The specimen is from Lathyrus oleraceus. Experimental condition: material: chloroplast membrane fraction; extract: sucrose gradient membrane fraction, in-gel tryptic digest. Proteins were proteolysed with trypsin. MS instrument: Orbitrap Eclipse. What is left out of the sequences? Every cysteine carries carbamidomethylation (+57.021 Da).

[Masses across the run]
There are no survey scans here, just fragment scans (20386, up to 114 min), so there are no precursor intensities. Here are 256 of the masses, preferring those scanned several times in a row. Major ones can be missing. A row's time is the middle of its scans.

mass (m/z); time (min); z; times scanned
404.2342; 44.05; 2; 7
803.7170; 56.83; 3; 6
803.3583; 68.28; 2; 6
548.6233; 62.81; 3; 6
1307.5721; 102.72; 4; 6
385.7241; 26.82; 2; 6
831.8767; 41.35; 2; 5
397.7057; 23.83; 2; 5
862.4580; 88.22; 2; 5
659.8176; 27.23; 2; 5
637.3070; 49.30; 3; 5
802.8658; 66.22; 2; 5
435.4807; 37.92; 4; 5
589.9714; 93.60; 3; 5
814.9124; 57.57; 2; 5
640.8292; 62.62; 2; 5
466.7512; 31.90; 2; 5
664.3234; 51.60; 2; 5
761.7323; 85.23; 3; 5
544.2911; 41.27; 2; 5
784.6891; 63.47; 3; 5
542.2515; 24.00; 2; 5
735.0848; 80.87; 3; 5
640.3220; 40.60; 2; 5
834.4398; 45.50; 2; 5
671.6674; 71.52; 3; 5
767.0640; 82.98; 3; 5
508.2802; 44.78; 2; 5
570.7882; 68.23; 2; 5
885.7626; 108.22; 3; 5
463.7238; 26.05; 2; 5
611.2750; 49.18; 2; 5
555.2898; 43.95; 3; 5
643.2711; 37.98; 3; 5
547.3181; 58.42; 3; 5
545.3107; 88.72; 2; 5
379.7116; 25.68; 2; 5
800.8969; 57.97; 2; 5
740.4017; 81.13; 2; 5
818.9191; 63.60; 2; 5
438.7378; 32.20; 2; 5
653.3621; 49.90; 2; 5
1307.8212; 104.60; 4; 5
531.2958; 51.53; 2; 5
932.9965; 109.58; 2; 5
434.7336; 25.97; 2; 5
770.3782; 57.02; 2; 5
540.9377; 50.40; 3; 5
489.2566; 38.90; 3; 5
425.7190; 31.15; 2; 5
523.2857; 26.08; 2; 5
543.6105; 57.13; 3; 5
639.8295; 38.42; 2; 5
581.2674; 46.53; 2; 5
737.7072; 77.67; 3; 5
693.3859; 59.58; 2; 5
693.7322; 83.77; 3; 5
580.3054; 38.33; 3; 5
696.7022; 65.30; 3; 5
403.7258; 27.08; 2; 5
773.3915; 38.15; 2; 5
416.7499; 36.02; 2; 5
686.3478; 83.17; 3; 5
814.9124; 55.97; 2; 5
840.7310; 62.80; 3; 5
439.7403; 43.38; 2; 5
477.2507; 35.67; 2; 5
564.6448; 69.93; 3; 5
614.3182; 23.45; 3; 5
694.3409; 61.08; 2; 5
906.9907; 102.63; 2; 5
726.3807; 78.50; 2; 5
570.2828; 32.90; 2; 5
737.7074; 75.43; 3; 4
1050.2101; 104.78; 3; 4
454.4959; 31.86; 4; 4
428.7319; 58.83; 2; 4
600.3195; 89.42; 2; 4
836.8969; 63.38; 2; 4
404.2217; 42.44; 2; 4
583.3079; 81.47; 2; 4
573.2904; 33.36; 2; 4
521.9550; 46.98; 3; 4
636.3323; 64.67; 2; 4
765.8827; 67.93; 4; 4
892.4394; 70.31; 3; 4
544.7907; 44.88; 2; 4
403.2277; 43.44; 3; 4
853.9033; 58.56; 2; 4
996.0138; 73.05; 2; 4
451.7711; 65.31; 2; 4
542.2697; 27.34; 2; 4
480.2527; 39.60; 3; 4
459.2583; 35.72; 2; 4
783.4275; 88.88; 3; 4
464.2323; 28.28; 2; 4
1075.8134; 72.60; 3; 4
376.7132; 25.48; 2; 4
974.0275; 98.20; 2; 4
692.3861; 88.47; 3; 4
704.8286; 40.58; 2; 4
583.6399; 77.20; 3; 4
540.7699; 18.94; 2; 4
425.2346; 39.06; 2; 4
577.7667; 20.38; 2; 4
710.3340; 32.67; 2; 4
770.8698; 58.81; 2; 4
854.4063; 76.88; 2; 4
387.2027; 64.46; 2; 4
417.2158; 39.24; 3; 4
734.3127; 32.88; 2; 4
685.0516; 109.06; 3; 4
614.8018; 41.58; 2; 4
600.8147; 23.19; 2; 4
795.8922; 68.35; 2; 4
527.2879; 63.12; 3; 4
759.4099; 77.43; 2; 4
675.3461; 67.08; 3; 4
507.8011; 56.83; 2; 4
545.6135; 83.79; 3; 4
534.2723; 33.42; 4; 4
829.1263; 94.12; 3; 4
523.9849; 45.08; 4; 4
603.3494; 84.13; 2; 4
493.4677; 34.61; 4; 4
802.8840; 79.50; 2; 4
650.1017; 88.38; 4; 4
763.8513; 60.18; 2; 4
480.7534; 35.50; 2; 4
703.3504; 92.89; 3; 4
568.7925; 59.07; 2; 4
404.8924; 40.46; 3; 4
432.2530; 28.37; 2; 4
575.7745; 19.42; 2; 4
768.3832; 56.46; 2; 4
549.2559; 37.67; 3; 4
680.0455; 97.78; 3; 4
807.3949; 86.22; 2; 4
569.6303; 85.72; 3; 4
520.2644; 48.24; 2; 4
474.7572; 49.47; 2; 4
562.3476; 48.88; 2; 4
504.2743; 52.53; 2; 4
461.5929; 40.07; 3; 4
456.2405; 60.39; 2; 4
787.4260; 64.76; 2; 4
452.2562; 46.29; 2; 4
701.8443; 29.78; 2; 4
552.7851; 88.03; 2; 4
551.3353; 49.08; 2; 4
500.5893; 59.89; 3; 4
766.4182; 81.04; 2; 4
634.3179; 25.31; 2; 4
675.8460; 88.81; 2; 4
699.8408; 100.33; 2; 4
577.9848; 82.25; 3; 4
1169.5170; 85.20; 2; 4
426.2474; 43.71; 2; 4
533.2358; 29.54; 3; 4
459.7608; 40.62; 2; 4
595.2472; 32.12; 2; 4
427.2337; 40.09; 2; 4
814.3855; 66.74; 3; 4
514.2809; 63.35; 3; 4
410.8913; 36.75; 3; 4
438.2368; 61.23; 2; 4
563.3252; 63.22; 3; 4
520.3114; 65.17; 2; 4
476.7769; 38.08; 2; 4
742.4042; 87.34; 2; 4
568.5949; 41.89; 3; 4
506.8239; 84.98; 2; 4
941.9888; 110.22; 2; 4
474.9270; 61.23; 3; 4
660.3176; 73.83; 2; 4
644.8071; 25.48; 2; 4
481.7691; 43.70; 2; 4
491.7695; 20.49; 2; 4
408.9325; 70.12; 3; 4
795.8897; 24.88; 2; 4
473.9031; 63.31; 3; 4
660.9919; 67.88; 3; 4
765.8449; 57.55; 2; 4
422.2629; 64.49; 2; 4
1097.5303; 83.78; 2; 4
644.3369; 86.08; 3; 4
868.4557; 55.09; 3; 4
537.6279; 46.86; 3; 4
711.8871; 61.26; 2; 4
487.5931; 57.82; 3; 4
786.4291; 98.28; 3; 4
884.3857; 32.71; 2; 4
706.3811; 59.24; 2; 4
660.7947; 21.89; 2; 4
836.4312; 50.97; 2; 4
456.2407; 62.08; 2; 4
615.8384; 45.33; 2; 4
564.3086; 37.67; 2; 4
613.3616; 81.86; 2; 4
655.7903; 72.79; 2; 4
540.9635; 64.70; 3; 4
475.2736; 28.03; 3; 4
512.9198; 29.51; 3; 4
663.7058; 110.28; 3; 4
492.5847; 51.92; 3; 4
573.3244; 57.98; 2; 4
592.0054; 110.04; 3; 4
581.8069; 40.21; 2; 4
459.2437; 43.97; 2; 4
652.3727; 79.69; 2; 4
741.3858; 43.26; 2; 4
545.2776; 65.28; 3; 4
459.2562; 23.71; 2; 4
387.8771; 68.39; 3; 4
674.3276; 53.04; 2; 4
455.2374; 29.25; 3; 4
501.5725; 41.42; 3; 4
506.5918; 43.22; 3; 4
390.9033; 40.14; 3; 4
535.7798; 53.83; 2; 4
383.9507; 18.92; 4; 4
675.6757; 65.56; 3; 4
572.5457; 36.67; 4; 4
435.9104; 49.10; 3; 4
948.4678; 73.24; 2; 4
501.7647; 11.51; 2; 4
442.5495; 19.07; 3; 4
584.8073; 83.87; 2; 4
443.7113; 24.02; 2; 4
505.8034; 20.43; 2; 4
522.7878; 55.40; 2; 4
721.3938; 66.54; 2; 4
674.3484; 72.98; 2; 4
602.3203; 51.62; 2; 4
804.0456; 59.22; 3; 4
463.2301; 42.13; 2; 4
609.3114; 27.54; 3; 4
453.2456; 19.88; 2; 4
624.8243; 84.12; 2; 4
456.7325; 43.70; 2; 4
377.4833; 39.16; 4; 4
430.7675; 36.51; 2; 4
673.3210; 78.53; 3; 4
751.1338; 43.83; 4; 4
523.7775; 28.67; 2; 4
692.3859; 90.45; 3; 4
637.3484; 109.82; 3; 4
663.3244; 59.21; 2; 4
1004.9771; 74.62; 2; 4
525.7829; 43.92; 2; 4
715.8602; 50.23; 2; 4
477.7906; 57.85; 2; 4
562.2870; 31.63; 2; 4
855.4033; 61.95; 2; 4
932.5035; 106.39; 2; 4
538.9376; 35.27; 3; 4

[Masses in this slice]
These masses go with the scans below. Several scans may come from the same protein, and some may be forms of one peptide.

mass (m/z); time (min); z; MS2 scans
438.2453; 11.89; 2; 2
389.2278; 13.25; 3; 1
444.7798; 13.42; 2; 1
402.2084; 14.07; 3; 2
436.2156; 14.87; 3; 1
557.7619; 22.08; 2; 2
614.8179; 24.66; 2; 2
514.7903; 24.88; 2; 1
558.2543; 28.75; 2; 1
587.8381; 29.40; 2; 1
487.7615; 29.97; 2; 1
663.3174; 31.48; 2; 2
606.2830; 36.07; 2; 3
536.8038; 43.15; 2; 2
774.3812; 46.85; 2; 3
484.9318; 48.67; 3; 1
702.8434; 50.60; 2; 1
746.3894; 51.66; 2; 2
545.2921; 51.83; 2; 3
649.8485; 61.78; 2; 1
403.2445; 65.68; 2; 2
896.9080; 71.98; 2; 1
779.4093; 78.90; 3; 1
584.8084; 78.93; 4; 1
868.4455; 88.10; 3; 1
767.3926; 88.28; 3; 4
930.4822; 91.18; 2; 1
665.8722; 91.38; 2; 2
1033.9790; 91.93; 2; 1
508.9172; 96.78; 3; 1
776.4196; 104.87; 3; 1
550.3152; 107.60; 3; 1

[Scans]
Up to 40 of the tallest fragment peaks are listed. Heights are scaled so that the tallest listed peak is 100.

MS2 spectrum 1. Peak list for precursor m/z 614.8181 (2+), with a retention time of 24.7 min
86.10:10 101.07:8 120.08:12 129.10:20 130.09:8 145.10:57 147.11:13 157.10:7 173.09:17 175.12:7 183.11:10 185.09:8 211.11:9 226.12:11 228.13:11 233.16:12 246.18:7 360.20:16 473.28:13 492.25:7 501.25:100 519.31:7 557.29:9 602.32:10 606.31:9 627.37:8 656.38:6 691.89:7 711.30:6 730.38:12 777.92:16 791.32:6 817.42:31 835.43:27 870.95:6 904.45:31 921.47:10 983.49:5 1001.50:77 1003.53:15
Ranking:
- LNPSSQELGGAR - 0.99
Source protein: a variant or close relative of Chlorophyll a-b binding protein AB80, chloroplastic (AB80, P07371)
Peaks accounted for:
ion	m/z
y10++	501.25
y10+	1001.50
y8+	817.42
y9+	904.45
y4+	360.20
y5+	473.28
y7+	730.38
b2+	228.13
Imm-L/I	86.10
y6+	602.32
b2-NH3+	211.11
PS internal	185.09
Imm-Q	101.07
PS-CO internal	157.10
y10-H2O++	492.25
y1+	175.12
b10+	983.49

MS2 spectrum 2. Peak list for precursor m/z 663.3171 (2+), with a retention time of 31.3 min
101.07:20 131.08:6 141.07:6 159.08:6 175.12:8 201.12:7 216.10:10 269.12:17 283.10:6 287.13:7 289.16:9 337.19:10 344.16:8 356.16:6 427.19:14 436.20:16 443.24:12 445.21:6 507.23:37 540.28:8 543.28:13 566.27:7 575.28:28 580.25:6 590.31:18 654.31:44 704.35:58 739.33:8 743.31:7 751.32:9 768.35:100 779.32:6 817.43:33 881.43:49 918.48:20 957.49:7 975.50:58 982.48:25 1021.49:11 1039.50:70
Ranking:
- ASQGTINFAM(+15.99)NR - 0.99
Source protein: Saccharopine dehydrogenase NADP binding domain-containing protein (KIW84_074118, A0A9D4VRV3)
Peaks accounted for:
ion	m/z
y6+	768.35
y9+	1039.50
y9-CH4SO+	975.50
y6-CH4SO+	704.35
y7+	881.43
y5+	654.31
y4+	507.23
y7-CH4SO+	817.43
y10-H2O++	575.28
y8+	982.48
y8-CH4SO+	918.48
Imm-Q	101.07
y5-CH4SO+	590.31
b3-H2O+	269.12
y3+	436.20
b5-H2O+	427.19
y4-CH4SO+	443.24
y9-H2O+	1021.49
SQ internal	216.10
y6-NH3+	751.32
y2+	289.16
b4+	344.16
b6-H2O+	540.28
y1+	175.12
b3+	287.13
b5+	445.21
a2+	131.08
b2+	159.08
b2-H2O+	141.07

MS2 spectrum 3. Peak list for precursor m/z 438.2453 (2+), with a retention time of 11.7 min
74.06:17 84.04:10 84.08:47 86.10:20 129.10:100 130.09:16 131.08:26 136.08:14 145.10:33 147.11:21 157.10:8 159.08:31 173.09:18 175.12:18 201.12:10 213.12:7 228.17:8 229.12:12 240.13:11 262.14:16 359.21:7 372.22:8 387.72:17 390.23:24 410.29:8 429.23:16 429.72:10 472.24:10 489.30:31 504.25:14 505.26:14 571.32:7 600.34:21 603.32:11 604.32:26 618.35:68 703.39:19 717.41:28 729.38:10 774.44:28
Ranking:
- TGVEVKDK - 0.99
Source protein: ribose-5-phosphate isomerase (KIW84_071680, A0A9D4VLC4)
Peaks accounted for:
ion	m/z
y1-H2O+	129.10
y5+	618.35
Imm-K-NH3	84.08
b2+	159.08
y4+	489.30
y6+	717.41
y7+	774.44
a2+	131.08
y3+	390.23
y5-H2O+	600.34
y1+	147.11
a1+	74.06
y7++	387.72
p-H2O++	429.23
y1-NH3+	130.09
y2+	262.14
VE internal	229.12
b3-H2O+	240.13
VE-CO internal	201.12
Imm-E-H2O	84.04
b7+	729.38
VK internal	228.17
y3-H2O+	372.22
GV internal	157.10
y6++	359.21

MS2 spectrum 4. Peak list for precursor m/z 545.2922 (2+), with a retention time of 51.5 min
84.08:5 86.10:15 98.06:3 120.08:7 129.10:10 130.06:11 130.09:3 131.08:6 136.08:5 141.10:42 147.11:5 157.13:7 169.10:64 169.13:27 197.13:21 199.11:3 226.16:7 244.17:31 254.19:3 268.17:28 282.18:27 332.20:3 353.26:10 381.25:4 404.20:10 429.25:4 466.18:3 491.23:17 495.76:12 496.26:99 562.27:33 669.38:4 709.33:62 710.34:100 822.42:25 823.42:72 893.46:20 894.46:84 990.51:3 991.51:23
Ranking:
- VPAIFASCPK - 0.99
Source protein: Protein RETICULATA-RELATED 3 (KIW84_033874, A0A9D4XWY1)
Peaks accounted for:
ion	m/z
y6+	709.33
y5+	562.27
y2+	244.17
b3+	268.17
PAI internal	282.18
a2+	169.13
y7+	822.42
b2+	197.13
y8+	893.46
y4+	491.23
Imm-L/I	86.10
y9++	495.76
y3+	404.20
a4+	353.26
y1-H2O+	129.10
y2-H2O+	226.16
Imm-F	120.08
Imm-K-NH3	84.08
y1+	147.11
b4+	381.25
PAIF internal	429.25
AIF internal	332.20
FASC internal	466.18
y1-NH3+	130.09
y9+	990.51

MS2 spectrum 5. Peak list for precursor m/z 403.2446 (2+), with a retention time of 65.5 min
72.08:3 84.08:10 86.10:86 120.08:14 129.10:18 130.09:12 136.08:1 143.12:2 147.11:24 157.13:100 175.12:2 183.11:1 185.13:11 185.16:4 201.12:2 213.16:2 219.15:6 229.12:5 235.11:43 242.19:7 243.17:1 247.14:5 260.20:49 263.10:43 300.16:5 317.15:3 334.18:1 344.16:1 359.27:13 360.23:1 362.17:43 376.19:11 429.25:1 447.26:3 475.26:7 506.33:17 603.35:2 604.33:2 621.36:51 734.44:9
Ranking:
- ALDFVLK - 0.99
Source protein: peptidylprolyl isomerase (KIW84_036278, A0A9D4Y465)
Peaks accounted for:
ion	m/z
a2+	157.13
Imm-L/I	86.10
y5+	621.36
y2+	260.20
DF internal	263.10
DFV internal	362.17
DF-CO internal	235.11
y1+	147.11
y1-H2O+	129.10
y4+	506.33
Imm-F	120.08
y3+	359.27
y1-NH3+	130.09
b2+	185.13
LDF internal	376.19
Imm-K-NH3	84.08
y6+	734.44
y2-H2O+	242.19
LDFV internal	475.26
FV-CO internal	219.15
FV internal	247.14
b3+	300.16
LD internal	229.12
VL-CO internal	185.16
Imm-V	72.08
LD-CO internal	201.12
VL internal	213.16
y5-H2O+	603.35
y5-NH3+	604.33
y2-NH3+	243.17
FVL internal	360.23

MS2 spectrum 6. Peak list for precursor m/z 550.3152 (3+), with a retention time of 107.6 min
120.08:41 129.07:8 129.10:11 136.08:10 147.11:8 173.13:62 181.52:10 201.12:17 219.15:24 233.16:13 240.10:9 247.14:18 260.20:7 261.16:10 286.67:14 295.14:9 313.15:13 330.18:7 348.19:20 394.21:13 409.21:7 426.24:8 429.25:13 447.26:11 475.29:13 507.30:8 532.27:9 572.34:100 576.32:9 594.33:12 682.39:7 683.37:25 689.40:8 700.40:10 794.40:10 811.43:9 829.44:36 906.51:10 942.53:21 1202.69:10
Ranking:
- SLFVFLIEQPSQLK - 0.99
Source protein: Uncharacterized protein (KIW84_011554, A0A9D5BF98)
Peaks accounted for:
ion	m/z
y5+	572.34
a2+	173.13
Imm-F	120.08
y7+	829.44
y6-NH3+	683.37
FV-CO internal	219.15
y8+	942.53
b3+	348.19
FV internal	247.14
b2+	201.12
y5++	286.67
QPS internal	313.15
y4+	475.29
b4-H2O+	429.25
LF-CO internal	233.16
FVF internal	394.21
b5+	594.33
b4+	447.26
y1-H2O+	129.10
y10+	1202.69
y6+	700.40
LF internal	261.16
b5-H2O+	576.32
QPS-H2O internal	295.14
y7-H2O+	811.43
b6-H2O+	689.40
LFVF internal	507.30
y1+	147.11
PSQL internal	426.24
y6-H2O+	682.39
y2+	260.20
b3-H2O+	330.18

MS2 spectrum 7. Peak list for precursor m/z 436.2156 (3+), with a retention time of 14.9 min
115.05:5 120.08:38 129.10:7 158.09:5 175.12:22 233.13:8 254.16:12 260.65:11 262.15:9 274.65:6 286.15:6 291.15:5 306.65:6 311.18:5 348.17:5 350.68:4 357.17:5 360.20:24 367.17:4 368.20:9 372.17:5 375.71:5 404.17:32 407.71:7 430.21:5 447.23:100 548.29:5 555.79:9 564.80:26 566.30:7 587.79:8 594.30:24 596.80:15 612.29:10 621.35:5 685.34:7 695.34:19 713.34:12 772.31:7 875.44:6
Ranking:
- GGPRPM(+15.99)TFSGQR - 0.99
Source protein: peptidylprolyl isomerase (KIW84_036278, A0A9D4Y465)
Peaks accounted for:
ion	m/z
y4+	447.23
Imm-F	120.08
y10-CH4SO++	564.80
y3+	360.20
y5+	594.30
y1+	175.12
y6+	695.34
y10++	596.80
PR internal	254.16
b7+	713.34
b6+	612.29
b4+	368.20
b5++	233.13
y10-H2O++	587.79
b6++	306.65
y2-NH3+	286.15
y8-CH4SO+	875.44
b2+	115.05
y1-NH3+	158.09
b7++	357.17
b7-H2O++	348.17

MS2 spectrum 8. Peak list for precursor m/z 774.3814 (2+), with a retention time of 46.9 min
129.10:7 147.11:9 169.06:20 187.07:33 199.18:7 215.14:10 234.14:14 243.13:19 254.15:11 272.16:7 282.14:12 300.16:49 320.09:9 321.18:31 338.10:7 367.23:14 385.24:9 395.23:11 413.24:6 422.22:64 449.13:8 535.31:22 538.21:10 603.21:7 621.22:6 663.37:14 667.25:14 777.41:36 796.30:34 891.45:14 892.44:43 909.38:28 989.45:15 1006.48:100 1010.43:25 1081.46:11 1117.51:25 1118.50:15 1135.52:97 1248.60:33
Ranking:
- EGLLENN(+0.98)NQITSSK - 0.75
- EGLLEN(+0.98)NNQITSSK - 0.20
- EGLLENNN(+0.98)QITSSK - 0.05
Source protein: Protein RETICULATA-RELATED 3 (KIW84_033874, A0A9D4XWY1)
Peaks accounted for (top candidate):
ion	m/z
y9+	1006.48
y10+	1135.52
y4+	422.22
b3+	300.16
y8+	892.44
y7+	777.41
b2+	187.07
y11+	1248.60
y3+	321.18
y10-H2O+	1117.51
y5+	535.31
b2-H2O+	169.06
LE internal	243.13
y9-NH3+	989.45
y10-NH3+	1118.50
y2+	234.14
y6+	663.37
b3-H2O+	282.14
b4-H2O+	395.23
IT internal	215.14
y1+	147.11
a4+	385.24
a3+	272.16
y1-H2O+	129.10
b4+	413.24

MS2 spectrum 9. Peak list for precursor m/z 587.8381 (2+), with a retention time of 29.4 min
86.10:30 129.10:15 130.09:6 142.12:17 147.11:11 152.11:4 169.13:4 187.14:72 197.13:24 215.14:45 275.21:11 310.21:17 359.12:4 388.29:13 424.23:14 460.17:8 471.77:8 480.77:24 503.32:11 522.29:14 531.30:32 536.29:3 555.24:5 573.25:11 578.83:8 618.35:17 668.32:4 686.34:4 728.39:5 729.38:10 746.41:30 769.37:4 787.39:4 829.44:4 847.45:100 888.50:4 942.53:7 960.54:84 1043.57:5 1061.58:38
Ranking:
- ITLTQDDLKK - 0.99
Source protein: ribose-5-phosphate isomerase (KIW84_071680, A0A9D4VLC4)
Peaks accounted for:
ion	m/z
y7+	847.45
y8+	960.54
a2+	187.14
b2+	215.14
y9+	1061.58
y9++	531.30
y6+	746.41
Imm-L/I	86.10
y8++	480.77
b2-H2O+	197.13
y5+	618.35
b3-H2O+	310.21
y1-H2O+	129.10
y9-H2O++	522.29
y7++	424.23
y3+	388.29
y4+	503.32
y1+	147.11
y2+	275.21
y6-NH3+	729.38
p-H2O++	578.83
y8-H2O++	471.77
TQDD internal	460.17
y8-H2O+	942.53
y1-NH3+	130.09
y6-H2O+	728.39
y9-H2O+	1043.57
y7-H2O+	829.44
QDD internal	359.12
b7-H2O+	769.37
b7+	787.39

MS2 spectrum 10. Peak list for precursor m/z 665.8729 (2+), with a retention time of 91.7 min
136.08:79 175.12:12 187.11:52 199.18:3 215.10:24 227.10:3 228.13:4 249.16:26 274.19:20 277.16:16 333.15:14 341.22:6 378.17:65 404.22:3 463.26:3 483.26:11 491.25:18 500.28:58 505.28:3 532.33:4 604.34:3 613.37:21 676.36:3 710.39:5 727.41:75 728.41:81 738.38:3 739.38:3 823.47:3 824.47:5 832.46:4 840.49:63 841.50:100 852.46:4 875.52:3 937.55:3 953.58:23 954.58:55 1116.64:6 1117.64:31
Ranking:
- DVYLLNLPEVR - 0.99
Source protein: Saccharopine dehydrogenase NADP binding domain-containing protein (KIW84_074118, A0A9D4VRV3)
Peaks accounted for:
ion	m/z
Imm-Y	136.08
y6+	727.41
b3+	378.17
y7+	840.49
y4+	500.28
a2+	187.11
YL-CO internal	249.16
b2+	215.10
y8+	953.58
y5+	613.37
y2+	274.19
b4+	491.25
YL internal	277.16
y1+	175.12
y4-NH3+	483.26
LLN internal	341.22
y9+	1116.64
y6-NH3+	710.39
LN internal	228.13
a4+	463.26
b5+	604.34
y7-NH3+	823.47
PE internal	227.10

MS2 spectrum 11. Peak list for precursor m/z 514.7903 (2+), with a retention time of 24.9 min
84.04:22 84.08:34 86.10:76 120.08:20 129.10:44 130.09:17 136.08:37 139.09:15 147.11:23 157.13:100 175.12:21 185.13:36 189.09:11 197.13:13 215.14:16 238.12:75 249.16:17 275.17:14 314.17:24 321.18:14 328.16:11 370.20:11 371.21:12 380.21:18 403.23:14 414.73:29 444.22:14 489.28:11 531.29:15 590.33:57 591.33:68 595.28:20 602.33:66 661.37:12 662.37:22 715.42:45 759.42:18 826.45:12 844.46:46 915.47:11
Ranking:
- ALEIAQQAGK - 0.99
Source protein: Glutamate--glyoxylate aminotransferase 1 (KIW84_023070, A0A9D5BBN9)
Peaks accounted for:
ion	m/z
a2+	157.13
Imm-L/I	86.10
y6+	602.33
y8+	844.46
y7+	715.42
y1-H2O+	129.10
b2+	185.13
Imm-K-NH3	84.08
b3+	314.17
y1+	147.11
Imm-E-H2O	84.04
y1-NH3+	130.09
y5+	531.29
y4+	403.23
y3+	275.17
y8-H2O+	826.45
AQQ internal	328.16

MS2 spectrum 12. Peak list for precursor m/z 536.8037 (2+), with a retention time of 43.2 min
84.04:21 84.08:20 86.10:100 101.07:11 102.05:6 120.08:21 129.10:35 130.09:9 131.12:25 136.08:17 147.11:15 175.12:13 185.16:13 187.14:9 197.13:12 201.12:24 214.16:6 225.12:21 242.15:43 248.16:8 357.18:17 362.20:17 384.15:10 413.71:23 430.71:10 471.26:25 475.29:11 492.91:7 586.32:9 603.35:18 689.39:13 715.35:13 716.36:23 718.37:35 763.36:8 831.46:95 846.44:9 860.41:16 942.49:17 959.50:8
Ranking:
- IQLDQLNTK - 0.99
Source protein: Uncharacterized protein (KIW84_050848, A0A9D4WKU0)
Peaks accounted for:
ion	m/z
Imm-L/I	86.10
y7+	831.46
b2+	242.15
y6+	718.37
y1-H2O+	129.10
y8-H2O++	471.26
b2-NH3+	225.12
Imm-Q-NH3	84.04
Imm-K-NH3	84.08
y5+	603.35
y8-NH3+	942.49
QLD internal	357.18
y3+	362.20
y1+	147.11
y4+	475.29
Imm-Q	101.07
y5-NH3+	586.32
y1-NH3+	130.09
y2+	248.16
a2+	214.16

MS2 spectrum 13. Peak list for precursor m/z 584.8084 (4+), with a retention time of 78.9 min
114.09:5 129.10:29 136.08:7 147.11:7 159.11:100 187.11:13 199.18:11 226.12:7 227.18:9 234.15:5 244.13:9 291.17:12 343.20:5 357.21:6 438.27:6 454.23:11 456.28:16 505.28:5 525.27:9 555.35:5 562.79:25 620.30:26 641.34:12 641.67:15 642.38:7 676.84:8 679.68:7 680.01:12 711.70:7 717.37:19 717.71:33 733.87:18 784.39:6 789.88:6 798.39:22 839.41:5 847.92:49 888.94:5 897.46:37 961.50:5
Ranking:
- SVLDKVVENIDDRTQVAYGSK - 0.99
Source protein: Sedoheptulose-1,7-bisphosphatase, chloroplastic (KIW84_053711, A0A9D4WVP7)
Peaks accounted for:
ion	m/z
a2+	159.11
y15++	847.92
y16++	897.46
y19+++ isotope	717.71
y1-H2O+	129.10
y11++	620.30
y10++	562.79
y14++	798.39
y19+++	717.37
y13++	733.87
VLDK internal	456.28
y17+++ isotope	641.67
b2+	187.11
y3+	291.17
y18+++ isotope	680.01
y17+++	641.34
y4+	454.23
y5+	525.27
DK internal	244.13
y12++	676.84
y1+	147.11
Imm-Y	136.08
b6+	642.38
y18+++	679.68
y14-NH3++	789.88
LDK internal	357.21
y9++	505.28
y2+	234.15
y16-NH3++	888.94
DKV internal	343.20
y15-NH3++	839.41
y17++	961.50

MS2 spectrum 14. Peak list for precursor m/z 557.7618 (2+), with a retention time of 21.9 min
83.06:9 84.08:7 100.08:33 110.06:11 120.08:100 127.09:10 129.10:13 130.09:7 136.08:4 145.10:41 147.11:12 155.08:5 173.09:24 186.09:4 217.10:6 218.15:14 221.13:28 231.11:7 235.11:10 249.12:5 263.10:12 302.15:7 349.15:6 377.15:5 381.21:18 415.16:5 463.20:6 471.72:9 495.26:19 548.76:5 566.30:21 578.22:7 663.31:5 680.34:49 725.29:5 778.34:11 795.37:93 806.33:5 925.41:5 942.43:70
Ranking:
- ATFDNANYAK - 0.99
Source protein: Sedoheptulose-1,7-bisphosphatase, chloroplastic (KIW84_053711, A0A9D4WVP7)
Peaks accounted for:
ion	m/z
Imm-F	120.08
y7+	795.37
y8+	942.43
y6+	680.34
a2+	145.10
TF-CO internal	221.13
b2+	173.09
y5+	566.30
y4+	495.26
y3+	381.21
y2+	218.15
y1-H2O+	129.10
FD internal	263.10
y1+	147.11
y7-NH3+	778.34
YA internal	235.11
y8++	471.72
b3-H2O+	302.15
y1-NH3+	130.09
Imm-K-NH3	84.08
TF-H2O internal	231.11
ANY internal	349.15
b2-H2O+	155.08
y8-NH3+	925.41
FDN internal	377.15
p-H2O++	548.76
DNAN internal	415.16
TF internal	249.12
y6-NH3+	663.31
Imm-Y	136.08
NA internal	186.09

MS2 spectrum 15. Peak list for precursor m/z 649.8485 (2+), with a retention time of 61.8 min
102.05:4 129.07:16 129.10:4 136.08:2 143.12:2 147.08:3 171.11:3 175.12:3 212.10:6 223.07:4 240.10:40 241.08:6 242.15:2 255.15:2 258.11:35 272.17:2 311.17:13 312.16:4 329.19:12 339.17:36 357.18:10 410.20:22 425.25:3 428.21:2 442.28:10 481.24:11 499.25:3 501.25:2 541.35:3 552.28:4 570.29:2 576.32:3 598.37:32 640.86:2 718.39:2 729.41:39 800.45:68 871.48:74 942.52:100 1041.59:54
Ranking:
- EQVAAAMGVLGPR - 0.99
Source protein: Sedoheptulose-1,7-bisphosphatase, chloroplastic (KIW84_053711, A0A9D4WVP7)
Peaks accounted for:
ion	m/z
y10+	942.52
y9+	871.48
y8+	800.45
y11+	1041.59
b2-H2O+	240.10
y7+	729.41
b3-H2O+	339.17
b2+	258.11
y6+	598.37
b4-H2O+	410.20
y3+	329.19
b5-H2O+	481.24
b3+	357.18
y4+	442.28
b2-NH3+	241.08
y3-NH3+	312.16
b6-H2O+	552.28
a1+	102.05
y5+	541.35
VA internal	171.11
y4-NH3+	425.25
b5+	499.25
y1+	175.12
y2+	272.17
y2-NH3+	255.15
VAA internal	242.15
b4+	428.21
b6+	570.29
VA-CO internal	143.12

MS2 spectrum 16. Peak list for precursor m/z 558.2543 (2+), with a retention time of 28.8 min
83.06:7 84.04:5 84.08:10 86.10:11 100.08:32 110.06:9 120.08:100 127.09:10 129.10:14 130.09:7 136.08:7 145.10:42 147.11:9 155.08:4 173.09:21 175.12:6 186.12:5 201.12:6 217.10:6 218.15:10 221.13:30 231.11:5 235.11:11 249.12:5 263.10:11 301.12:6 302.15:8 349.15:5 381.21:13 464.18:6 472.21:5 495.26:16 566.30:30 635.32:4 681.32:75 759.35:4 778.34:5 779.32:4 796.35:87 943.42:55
Compared with scan 14, this peptide measures about 0.98 Da heavier. Recurring here: scan 14's b2+, y1+, y2+, y3+, y4+ and y5+. Shifted by that mass, divided by the ion's charge: that scan's y6+ to 681.32, y7+ to 796.35, y8+ to 943.42, y8++ to 472.21.
Ranking:
- ATFDN(+0.98)ANYAK - 0.99
Source protein: Sedoheptulose-1,7-bisphosphatase, chloroplastic (KIW84_053711, A0A9D4WVP7)
Peaks accounted for:
ion	m/z
Imm-F	120.08
y7+	796.35
y6+	681.32
y8+	943.42
a2+	145.10
TF-CO internal	221.13
y5+	566.30
b2+	173.09
y4+	495.26
y1-H2O+	129.10
y3+	381.21
YA internal	235.11
FD internal	263.10
y2+	218.15
Imm-K-NH3	84.08
y1+	147.11
b3-H2O+	302.15
y1-NH3+	130.09
Imm-Y	136.08
N(+0.98)AN internal	301.12
y2-NH3+	201.12
N(+0.98)ANY internal	464.18
y8++	472.21
y7-H2O+	778.34
ANY internal	349.15
TF internal	249.12
TF-H2O internal	231.11
y7-NH3+	779.32
b2-H2O+	155.08

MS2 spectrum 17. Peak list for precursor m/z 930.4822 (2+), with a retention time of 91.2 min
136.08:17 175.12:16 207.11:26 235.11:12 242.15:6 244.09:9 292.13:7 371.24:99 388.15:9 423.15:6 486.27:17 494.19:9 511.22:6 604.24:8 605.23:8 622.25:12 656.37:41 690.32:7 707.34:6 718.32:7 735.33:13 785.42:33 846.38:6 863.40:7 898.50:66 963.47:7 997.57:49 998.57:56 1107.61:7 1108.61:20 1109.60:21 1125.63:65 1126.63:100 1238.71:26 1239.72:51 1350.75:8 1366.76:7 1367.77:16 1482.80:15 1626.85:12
Ranking:
- AYGSDQIQVLEGLDPVR - 0.99
Source protein: DNA gyrase subunit B (KIW84_032669, A0A9D4XYK5)
Peaks accounted for:
ion	m/z
y3+	371.24
y8+	898.50
y10+	1125.63
y9+ isotope	998.57
y9+	997.57
y6+	656.37
y7+	785.42
a2+	207.11
y11+	1238.71
y10-NH3+ isotope	1109.60
y10-NH3+	1108.61
Imm-Y	136.08
y4+	486.27
y1+	175.12
b7+	735.33
b6+	622.25
b2+	235.11
DQ internal	244.09
GSDQ internal	388.15
b5+	494.19
b6-H2O+	604.24
b8+	863.40
y10-H2O+	1107.61
y12+	1366.76
b3+	292.13
YGSD internal	423.15
QI internal	242.15

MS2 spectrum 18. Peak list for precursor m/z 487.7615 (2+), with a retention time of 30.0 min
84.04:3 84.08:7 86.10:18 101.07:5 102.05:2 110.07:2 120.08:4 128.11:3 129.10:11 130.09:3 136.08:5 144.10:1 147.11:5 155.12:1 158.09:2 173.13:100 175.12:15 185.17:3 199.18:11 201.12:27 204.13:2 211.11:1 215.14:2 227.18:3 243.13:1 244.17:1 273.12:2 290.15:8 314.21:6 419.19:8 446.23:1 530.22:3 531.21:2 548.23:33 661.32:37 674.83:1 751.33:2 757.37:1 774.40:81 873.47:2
Ranking:
- TVLIEEDR - 0.99
Source protein: Protein root UVB sensitive 5 (KIW84_034206, A0A9D4Y0P6)
Peaks accounted for:
ion	m/z
a2+	173.13
y6+	774.40
y5+	661.32
y4+	548.23
b2+	201.12
Imm-L/I	86.10
y1+	175.12
LI-CO internal	199.18
y2+	290.15
y3+	419.19
b3+	314.21
Imm-E-H2O	84.04
y4-H2O+	530.22
LI internal	227.18
y2-NH3+	273.12
y1-NH3+	158.09
IE-CO internal	215.14
Imm-E	102.05
y7+	873.47
y4-NH3+	531.21
y6-NH3+	757.37
IE internal	243.13

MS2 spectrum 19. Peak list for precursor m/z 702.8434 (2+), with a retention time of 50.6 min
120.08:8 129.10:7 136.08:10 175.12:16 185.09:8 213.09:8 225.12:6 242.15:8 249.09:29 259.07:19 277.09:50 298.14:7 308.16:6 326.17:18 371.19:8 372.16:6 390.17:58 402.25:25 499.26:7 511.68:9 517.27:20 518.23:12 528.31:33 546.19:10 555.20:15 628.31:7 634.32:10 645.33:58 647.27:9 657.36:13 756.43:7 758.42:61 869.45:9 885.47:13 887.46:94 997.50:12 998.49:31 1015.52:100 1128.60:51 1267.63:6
Ranking:
- M(+15.99)ELQEIQDNIR - 0.99
Source protein: Uncharacterized protein (KIW84_074752, A0A9D4VUZ6)
Peaks accounted for:
ion	m/z
y8+	1015.52
y7+	887.46
y6+	758.42
b3+	390.17
y5+	645.33
y9+	1128.60
b2+	277.09
y8-NH3+	998.49
a2+	249.09
y3+	402.25
y4+	517.27
b2-H2O+	259.07
b3-CH4SO+	326.17
y1+	175.12
y8-H2O+	997.50
b4+	518.23
b5+	647.27
y7-H2O+	869.45
LQ internal	242.15
ELQ internal	371.19
b2-CH4SO+	213.09
y5-NH3+	628.31
b3-H2O+	372.16

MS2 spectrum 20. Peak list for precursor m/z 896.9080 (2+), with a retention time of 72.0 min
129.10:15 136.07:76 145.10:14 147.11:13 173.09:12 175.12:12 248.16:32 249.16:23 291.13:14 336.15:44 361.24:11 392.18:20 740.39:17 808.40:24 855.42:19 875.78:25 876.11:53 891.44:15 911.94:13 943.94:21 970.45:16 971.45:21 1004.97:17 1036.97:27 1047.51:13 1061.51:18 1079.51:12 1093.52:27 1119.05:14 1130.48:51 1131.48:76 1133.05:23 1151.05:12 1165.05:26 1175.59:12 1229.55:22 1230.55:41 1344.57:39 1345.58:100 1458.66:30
Ranking:
- TAYIDVCDDTTYSLR - 0.99
Source protein: Saccharopine dehydrogenase NADP binding domain-containing protein (KIW84_074118, A0A9D4VRV3)
Peaks accounted for:
ion	m/z
Imm-Y	136.07
y9+	1130.48
b3+	336.15
y11+	1344.57
y10+	1229.55
YID internal	392.18
y7+	855.42
y6+	740.39
y8+	970.45
a2+	145.10
y1+	175.12
b2+	173.09

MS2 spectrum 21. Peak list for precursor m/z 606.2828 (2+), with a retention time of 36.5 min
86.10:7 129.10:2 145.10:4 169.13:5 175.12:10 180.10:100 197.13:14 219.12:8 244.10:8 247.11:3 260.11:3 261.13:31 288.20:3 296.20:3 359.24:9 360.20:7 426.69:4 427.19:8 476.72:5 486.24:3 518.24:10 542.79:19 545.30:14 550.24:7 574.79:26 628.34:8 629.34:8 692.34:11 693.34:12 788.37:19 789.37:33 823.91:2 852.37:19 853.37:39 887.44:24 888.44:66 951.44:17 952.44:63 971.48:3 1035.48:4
Ranking:
- LM(+15.99)VCM(+15.99)GEALR - 0.99
Source protein: Sedoheptulose-1,7-bisphosphatase, chloroplastic (KIW84_053711, A0A9D4WVP7)
Peaks accounted for:
ion	m/z
b2+	261.13
y8-CH4SO+	887.44
y7-CH4SO+	788.37
y7+	852.37
y8+	951.44
y5+	545.30
b2-CH4SO+	197.13
y6+	692.34
y1+	175.12
y3+	359.24
y6-CH4SO+	628.34
b3+	360.20
Imm-L/I	86.10
y7++	426.69
y2+	288.20
b3-CH4SO+	296.20

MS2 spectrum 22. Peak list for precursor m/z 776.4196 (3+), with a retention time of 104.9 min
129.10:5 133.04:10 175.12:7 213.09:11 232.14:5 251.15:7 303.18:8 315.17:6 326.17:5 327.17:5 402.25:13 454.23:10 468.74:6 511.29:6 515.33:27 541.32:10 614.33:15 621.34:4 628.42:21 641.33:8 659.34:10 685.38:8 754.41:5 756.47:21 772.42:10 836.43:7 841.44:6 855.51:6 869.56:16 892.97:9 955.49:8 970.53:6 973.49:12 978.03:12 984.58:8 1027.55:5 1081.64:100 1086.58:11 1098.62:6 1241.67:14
Ranking:
- IGGSTATALSNLCPDLQIIVAGR - 0.99
Source protein: Saccharopine dehydrogenase NADP binding domain-containing protein (KIW84_074118, A0A9D4VRV3)
Peaks accounted for:
ion	m/z
y10+	1081.64
y5+	515.33
y6+	628.42
y7+	756.47
y8+	869.56
y11+	1241.67
y4+	402.25
b11+	973.49
b12+	1086.58
PD internal	213.09
b8+	659.34
y10++	541.32
Imm-C(cam)	133.04
PDLQ internal	454.23
b9+	772.42
b11-H2O+	955.49
y3+	303.18
y9+	984.58
b8-H2O+	641.33
y1+	175.12
b4+	315.17
b10-H2O+	841.44
b9-H2O+	754.41
PDL internal	326.17
y2+	232.14
y11++	621.34

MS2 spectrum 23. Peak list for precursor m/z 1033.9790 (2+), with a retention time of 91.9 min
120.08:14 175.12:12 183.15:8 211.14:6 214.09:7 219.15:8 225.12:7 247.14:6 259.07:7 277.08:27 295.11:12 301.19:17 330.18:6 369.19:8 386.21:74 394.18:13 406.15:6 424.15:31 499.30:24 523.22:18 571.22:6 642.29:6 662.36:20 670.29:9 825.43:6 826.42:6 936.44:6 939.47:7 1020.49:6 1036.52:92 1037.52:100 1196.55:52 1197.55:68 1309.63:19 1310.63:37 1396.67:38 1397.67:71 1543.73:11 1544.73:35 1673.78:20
Ranking: no reliable match

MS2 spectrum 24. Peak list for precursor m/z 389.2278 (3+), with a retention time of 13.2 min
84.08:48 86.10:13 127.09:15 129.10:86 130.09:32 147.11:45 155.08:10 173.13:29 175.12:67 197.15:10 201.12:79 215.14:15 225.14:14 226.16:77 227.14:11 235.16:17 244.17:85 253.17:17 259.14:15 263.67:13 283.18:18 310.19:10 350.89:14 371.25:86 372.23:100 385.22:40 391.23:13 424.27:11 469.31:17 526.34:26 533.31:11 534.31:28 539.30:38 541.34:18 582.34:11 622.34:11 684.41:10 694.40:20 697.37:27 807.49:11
Ranking:
- DLRPGTGPKPK - 0.99
Source protein: peptidylprolyl isomerase (KIW84_036278, A0A9D4Y465)
Peaks accounted for:
ion	m/z
y1-H2O+	129.10
y2+	244.17
a2+	201.12
y2-H2O+	226.16
Imm-K-NH3	84.08
y1+	147.11
b3+	385.22
b5+	539.30
y1-NH3+	130.09
b7+	697.37
y5+	526.34
GPK internal	283.18
y4++	235.16
y10+++	350.89
Imm-L/I	86.10
y8++	391.23
y5++	263.67
b6-H2O+	622.34
LRPG internal	424.27
y2-NH3+	227.14
y7+	684.41

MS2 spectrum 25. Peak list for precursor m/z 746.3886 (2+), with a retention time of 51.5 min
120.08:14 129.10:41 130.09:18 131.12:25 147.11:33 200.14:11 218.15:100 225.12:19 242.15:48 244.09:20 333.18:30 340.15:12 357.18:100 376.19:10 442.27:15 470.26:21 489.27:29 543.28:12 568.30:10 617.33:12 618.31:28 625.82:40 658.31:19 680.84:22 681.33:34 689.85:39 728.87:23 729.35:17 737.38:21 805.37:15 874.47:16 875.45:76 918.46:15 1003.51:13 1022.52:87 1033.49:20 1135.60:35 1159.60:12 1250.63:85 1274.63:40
Ranking:
- LQDLFKEEGVDAK - 0.99
Source protein: ribose-5-phosphate isomerase (KIW84_071680, A0A9D4VLC4)
Peaks accounted for:
ion	m/z
b3+	357.18
y2+	218.15
y9+	1022.52
y11+	1250.63
y8+	875.45
b2+	242.15
y1-H2O+	129.10
b11+	1274.63
y11++	625.82
y12++	689.85
y10+	1135.60
y12-NH3++	681.33
y1+	147.11
y3+	333.18
y5+	489.27
y6+	618.31
y12-H2O++	680.84
p-H2O++	737.38
b4+	470.26
QD internal	244.09
b2-NH3+	225.12
y1-NH3+	130.09
y7-H2O+	729.35
b7+	874.47
a4+	442.27
Imm-F	120.08
b8+	1003.51
b5+	617.33
b10+	1159.60
b3-NH3+	340.15
y2-H2O+	200.14
DLF internal	376.19
y10++	568.30

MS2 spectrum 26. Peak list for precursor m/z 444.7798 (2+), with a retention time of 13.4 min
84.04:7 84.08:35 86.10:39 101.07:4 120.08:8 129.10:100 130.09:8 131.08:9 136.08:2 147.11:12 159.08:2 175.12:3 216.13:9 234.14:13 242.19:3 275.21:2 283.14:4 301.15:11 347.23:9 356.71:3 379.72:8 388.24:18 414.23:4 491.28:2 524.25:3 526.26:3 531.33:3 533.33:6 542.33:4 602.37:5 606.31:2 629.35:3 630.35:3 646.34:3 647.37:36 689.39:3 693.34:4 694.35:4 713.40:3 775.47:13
Ranking:
- IKNSVISK - 0.98
Source protein: Small ribosomal subunit protein uS15c (rps15, D5MAI5)
Peaks accounted for:
ion	m/z
y1-H2O+	129.10
Imm-L/I	86.10
y6+	647.37
Imm-K-NH3	84.08
y7++	388.24
y2+	234.14
y7+	775.47
y1+	147.11
NSV internal	301.15
y3+	347.23
y2-H2O+	216.13
y1-NH3+	130.09
y7-NH3++	379.72
y5+	533.33
NSVI internal	414.23
NSV-H2O internal	283.14
b5+	542.33
b2+	242.19
y6-NH3+	630.35

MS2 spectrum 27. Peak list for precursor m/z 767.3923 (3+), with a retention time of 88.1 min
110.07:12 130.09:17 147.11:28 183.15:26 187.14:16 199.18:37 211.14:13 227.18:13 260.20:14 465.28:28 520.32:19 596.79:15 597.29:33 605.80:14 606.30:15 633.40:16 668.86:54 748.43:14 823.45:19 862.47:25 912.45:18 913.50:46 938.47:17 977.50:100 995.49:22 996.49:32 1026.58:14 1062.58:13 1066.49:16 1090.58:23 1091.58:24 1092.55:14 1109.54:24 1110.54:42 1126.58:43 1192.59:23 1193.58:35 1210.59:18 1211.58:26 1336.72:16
Ranking: no reliable match

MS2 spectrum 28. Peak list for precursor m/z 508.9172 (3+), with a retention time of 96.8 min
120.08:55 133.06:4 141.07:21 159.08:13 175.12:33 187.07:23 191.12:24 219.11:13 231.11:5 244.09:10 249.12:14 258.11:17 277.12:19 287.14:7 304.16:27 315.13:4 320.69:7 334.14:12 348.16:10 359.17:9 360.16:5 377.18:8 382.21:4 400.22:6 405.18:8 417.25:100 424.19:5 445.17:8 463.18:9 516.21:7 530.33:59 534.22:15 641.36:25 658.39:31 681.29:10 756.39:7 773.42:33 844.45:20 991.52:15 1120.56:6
Ranking:
- ADAFEFADQILER - 0.99
Source protein: TPM domain-containing protein (KIW84_064017, A0A9D4WBK9)
Peaks accounted for:
ion	m/z
y3+	417.25
y4+	530.33
Imm-F	120.08
y6+	773.42
y1+	175.12
y5+	658.39
y2+	304.16
y5-NH3+	641.36
AF-CO internal	191.12
b2+	187.07
y7+	844.45
FE internal	277.12
b3+	258.11
y8+	991.52
b5+	534.22
FE-CO internal	249.12
a2+	159.08
AF internal	219.11
DAF internal	334.14
b6+	681.29
DQ internal	244.09
AFE internal	348.16
DAFE internal	463.18
b4+	405.18
a4+	377.18
b5-H2O+	516.21
y5-H2O++	320.69
y6-NH3+	756.39
y2-NH3+	287.14
y3-NH3+	400.22
y9+	1120.56
FEF internal	424.19
ADQ internal	315.13

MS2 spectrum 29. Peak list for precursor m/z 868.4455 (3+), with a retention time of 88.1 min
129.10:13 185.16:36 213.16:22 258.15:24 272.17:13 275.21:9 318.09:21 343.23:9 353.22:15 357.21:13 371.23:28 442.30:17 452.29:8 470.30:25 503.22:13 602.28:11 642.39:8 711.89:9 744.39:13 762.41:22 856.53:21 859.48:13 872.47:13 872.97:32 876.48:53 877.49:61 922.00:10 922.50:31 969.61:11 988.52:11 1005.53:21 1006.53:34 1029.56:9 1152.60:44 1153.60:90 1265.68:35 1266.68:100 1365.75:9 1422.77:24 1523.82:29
Ranking: unassigned

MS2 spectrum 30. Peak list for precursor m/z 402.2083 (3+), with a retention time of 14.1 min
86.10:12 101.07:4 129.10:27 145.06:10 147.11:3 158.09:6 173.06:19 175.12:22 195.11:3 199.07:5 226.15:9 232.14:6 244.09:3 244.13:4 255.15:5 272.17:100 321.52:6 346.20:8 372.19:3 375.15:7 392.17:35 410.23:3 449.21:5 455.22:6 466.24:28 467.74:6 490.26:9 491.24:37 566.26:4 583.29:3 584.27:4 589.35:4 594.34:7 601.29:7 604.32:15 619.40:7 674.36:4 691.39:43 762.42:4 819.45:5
Ranking:
- KDQTQIVCGR - 0.99
Source protein: Uncharacterized protein (KIW84_034425, A0A9D5B563)
Peaks accounted for:
ion	m/z
y4+	491.24
y3+	392.17
y1+	175.12
y5+	604.32
Imm-L/I	86.10
b5+	601.29
y3-NH3+	375.15
b4-H2O+	455.22
y2+	232.14
y1-NH3+	158.09
b2+	244.13
b5-NH3+	584.27
Imm-Q	101.07
b3+	372.19
b5-H2O+	583.29

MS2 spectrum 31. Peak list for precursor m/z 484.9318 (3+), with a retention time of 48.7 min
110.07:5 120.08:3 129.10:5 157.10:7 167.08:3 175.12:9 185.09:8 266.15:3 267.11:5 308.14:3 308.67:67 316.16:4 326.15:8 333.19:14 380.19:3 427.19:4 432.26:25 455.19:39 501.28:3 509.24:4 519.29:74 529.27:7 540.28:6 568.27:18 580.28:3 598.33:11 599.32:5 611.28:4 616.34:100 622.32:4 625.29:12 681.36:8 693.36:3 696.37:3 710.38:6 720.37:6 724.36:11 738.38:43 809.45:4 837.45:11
Ranking:
- STHEILGVPSVSAR - 0.99
Source protein: Saccharopine dehydrogenase NADP binding domain-containing protein (KIW84_074118, A0A9D4VRV3)
Peaks accounted for:
ion	m/z
y6+	616.34
y5+	519.29
y6++	308.67
b7+	738.38
b4+	455.19
y4+	432.26
b5+	568.27
y3+	333.19
y6-H2O+	598.33
b8+	837.45
y1+	175.12
b3+	326.15
PS internal	185.09
b6+	681.36
GV internal	157.10
a5+	540.28
a7+	710.38
b7-H2O+	720.37
HE internal	267.11
y6-NH3+	599.32
GV-CO internal	129.10
Imm-H	110.07
a8+	809.45
a4+	427.19
y3-NH3+	316.16
HEI internal	380.19
PS-H2O internal	167.08
y5-H2O+	501.28
b3-H2O+	308.14

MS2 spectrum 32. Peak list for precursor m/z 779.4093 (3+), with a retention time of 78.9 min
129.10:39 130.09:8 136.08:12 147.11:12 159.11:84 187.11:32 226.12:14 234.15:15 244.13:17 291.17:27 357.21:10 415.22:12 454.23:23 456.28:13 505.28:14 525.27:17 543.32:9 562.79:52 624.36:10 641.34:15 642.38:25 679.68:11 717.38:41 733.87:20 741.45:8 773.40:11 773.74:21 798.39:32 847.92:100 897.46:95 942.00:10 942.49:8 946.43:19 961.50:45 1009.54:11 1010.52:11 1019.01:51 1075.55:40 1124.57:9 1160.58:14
The same neutral mass as scan 13, at another charge and at about the same time. The peaks in common include scan 13's y10++, y13++, y14++, y15++, y16++, y17++, y18+++ and y19+++.
Ranking:
- SVLDKVVENIDDRTQVAYGSK - 0.99
Source protein: Sedoheptulose-1,7-bisphosphatase, chloroplastic (KIW84_053711, A0A9D4WVP7)
Peaks accounted for:
ion	m/z
y15++	847.92
y16++	897.46
a2+	159.11
y10++	562.79
y18++	1019.01
y17++	961.50
y19+++	717.38
y1-H2O+	129.10
b2+	187.11
y14++	798.39
y3+	291.17
b6+	642.38
y4+	454.23
p-NH3+++	773.74
y13++	733.87
DK internal	244.13
y5+	525.27
y2+	234.15
y9++	505.28
VLDK internal	456.28
Imm-Y	136.08
b4+	415.22
y1+	147.11
y9+	1009.54
p-H2O+++	773.40
y18+++	679.68
LDK internal	357.21
b17++	942.00
y10+	1124.57
b5+	543.32
b7+	741.45
y1-NH3+	130.09

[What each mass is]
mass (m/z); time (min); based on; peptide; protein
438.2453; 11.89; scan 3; TGVEVKDK; ribose-5-phosphate isomerase (A0A9D4VLC4)
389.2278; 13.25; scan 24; DLRPGTGPKPK; peptidylprolyl isomerase (A0A9D4Y465)
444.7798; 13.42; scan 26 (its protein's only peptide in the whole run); IKNSVISK; rps15 (rests on one peptide)
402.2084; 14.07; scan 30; KDQTQIVCGR; Uncharacterized protein (A0A9D5B563)
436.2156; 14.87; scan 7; GGPRPM(+15.99)TFSGQR; peptidylprolyl isomerase (A0A9D4Y465)
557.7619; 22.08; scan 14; ATFDNANYAK; Sedoheptulose-1,7-bisphosphatase, chloroplastic (A0A9D4WVP7)
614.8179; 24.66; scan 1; LNPSSQELGGAR; a variant or close relative of AB80
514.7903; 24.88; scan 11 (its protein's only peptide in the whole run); ALEIAQQAGK; Glutamate--glyoxylate aminotransferase 1 (A0A9D5BBN9) (rests on one peptide)
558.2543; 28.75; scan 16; ATFDN(+0.98)ANYAK; Sedoheptulose-1,7-bisphosphatase, chloroplastic (A0A9D4WVP7)
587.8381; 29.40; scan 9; ITLTQDDLKK; ribose-5-phosphate isomerase (A0A9D4VLC4)
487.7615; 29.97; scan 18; TVLIEEDR; Protein root UVB sensitive 5 (A0A9D4Y0P6)
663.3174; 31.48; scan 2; ASQGTINFAM(+15.99)NR; Saccharopine dehydrogenase NADP binding domain-containing protein (A0A9D4VRV3)
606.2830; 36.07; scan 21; LM(+15.99)VCM(+15.99)GEALR; Sedoheptulose-1,7-bisphosphatase, chloroplastic (A0A9D4WVP7)
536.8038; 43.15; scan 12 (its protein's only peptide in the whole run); IQLDQLNTK; Uncharacterized protein (A0A9D4WKU0) (rests on one peptide)
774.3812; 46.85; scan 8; EGLLENN(+0.98)NQITSSK (site uncertain); Protein RETICULATA-RELATED 3 (A0A9D4XWY1)
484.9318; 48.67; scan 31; STHEILGVPSVSAR; Saccharopine dehydrogenase NADP binding domain-containing protein (A0A9D4VRV3)
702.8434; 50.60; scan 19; M(+15.99)ELQEIQDNIR; Uncharacterized protein (A0A9D4VUZ6)
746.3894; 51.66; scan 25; LQDLFKEEGVDAK; ribose-5-phosphate isomerase (A0A9D4VLC4)
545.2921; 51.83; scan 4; VPAIFASCPK; Protein RETICULATA-RELATED 3 (A0A9D4XWY1)
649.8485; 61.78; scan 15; EQVAAAMGVLGPR; Sedoheptulose-1,7-bisphosphatase, chloroplastic (A0A9D4WVP7)
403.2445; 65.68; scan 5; ALDFVLK; peptidylprolyl isomerase (A0A9D4Y465)
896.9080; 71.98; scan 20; TAYIDVCDDTTYSLR; Saccharopine dehydrogenase NADP binding domain-containing protein (A0A9D4VRV3)
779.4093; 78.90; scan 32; SVLDKVVENIDDRTQVAYGSK; Sedoheptulose-1,7-bisphosphatase, chloroplastic (A0A9D4WVP7)
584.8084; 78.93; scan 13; SVLDKVVENIDDRTQVAYGSK; Sedoheptulose-1,7-bisphosphatase, chloroplastic (A0A9D4WVP7)
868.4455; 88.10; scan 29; unlabelled; -
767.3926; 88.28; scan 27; unlabelled; -
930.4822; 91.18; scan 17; AYGSDQIQVLEGLDPVR; DNA gyrase subunit B (A0A9D4XYK5)
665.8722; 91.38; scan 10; DVYLLNLPEVR; Saccharopine dehydrogenase NADP binding domain-containing protein (A0A9D4VRV3)
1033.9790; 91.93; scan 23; unlabelled; -
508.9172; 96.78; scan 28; ADAFEFADQILER; TPM domain-containing protein (A0A9D4WBK9)
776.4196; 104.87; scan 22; IGGSTATALSNLCPDLQIIVAGR; Saccharopine dehydrogenase NADP binding domain-containing protein (A0A9D4VRV3)
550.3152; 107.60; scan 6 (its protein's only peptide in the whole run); SLFVFLIEQPSQLK; Uncharacterized protein (A0A9D5BF98) (rests on one peptide)

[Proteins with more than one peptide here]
- Scans 2, 10, 20, 22 and 31: 5 peptides of Saccharopine dehydrogenase NADP binding domain-containing protein (KIW84_074118, A0A9D4VRV3). These scans cover residues 43-65, 128-142, 282-306 and 426-437 of its 455 residues.
- Scans 3, 9 and 25: 3 peptides of ribose-5-phosphate isomerase (KIW84_071680, A0A9D4VLC4). These scans cover residues 45-54, 199-211 and 273-280 of its 280 residues.
- Scans 4 and 8: 2 peptides of Protein RETICULATA-RELATED 3 (KIW84_033874, A0A9D4XWY1). These scans cover residues 168-177 and 329-342 of its 342 residues.
- Scans 5, 7 and 24: 3 peptides of peptidylprolyl isomerase (KIW84_036278, A0A9D4Y465). These scans cover residues 99-109 and 193-211 of its 232 residues.
- Scans 13, 14, 15, 16, 21 and 32: 4 peptides of Sedoheptulose-1,7-bisphosphatase, chloroplastic (KIW84_053711, A0A9D4WVP7). These scans cover residues 89-98, 203-215, 261-270 and 341-361 of its 387 residues.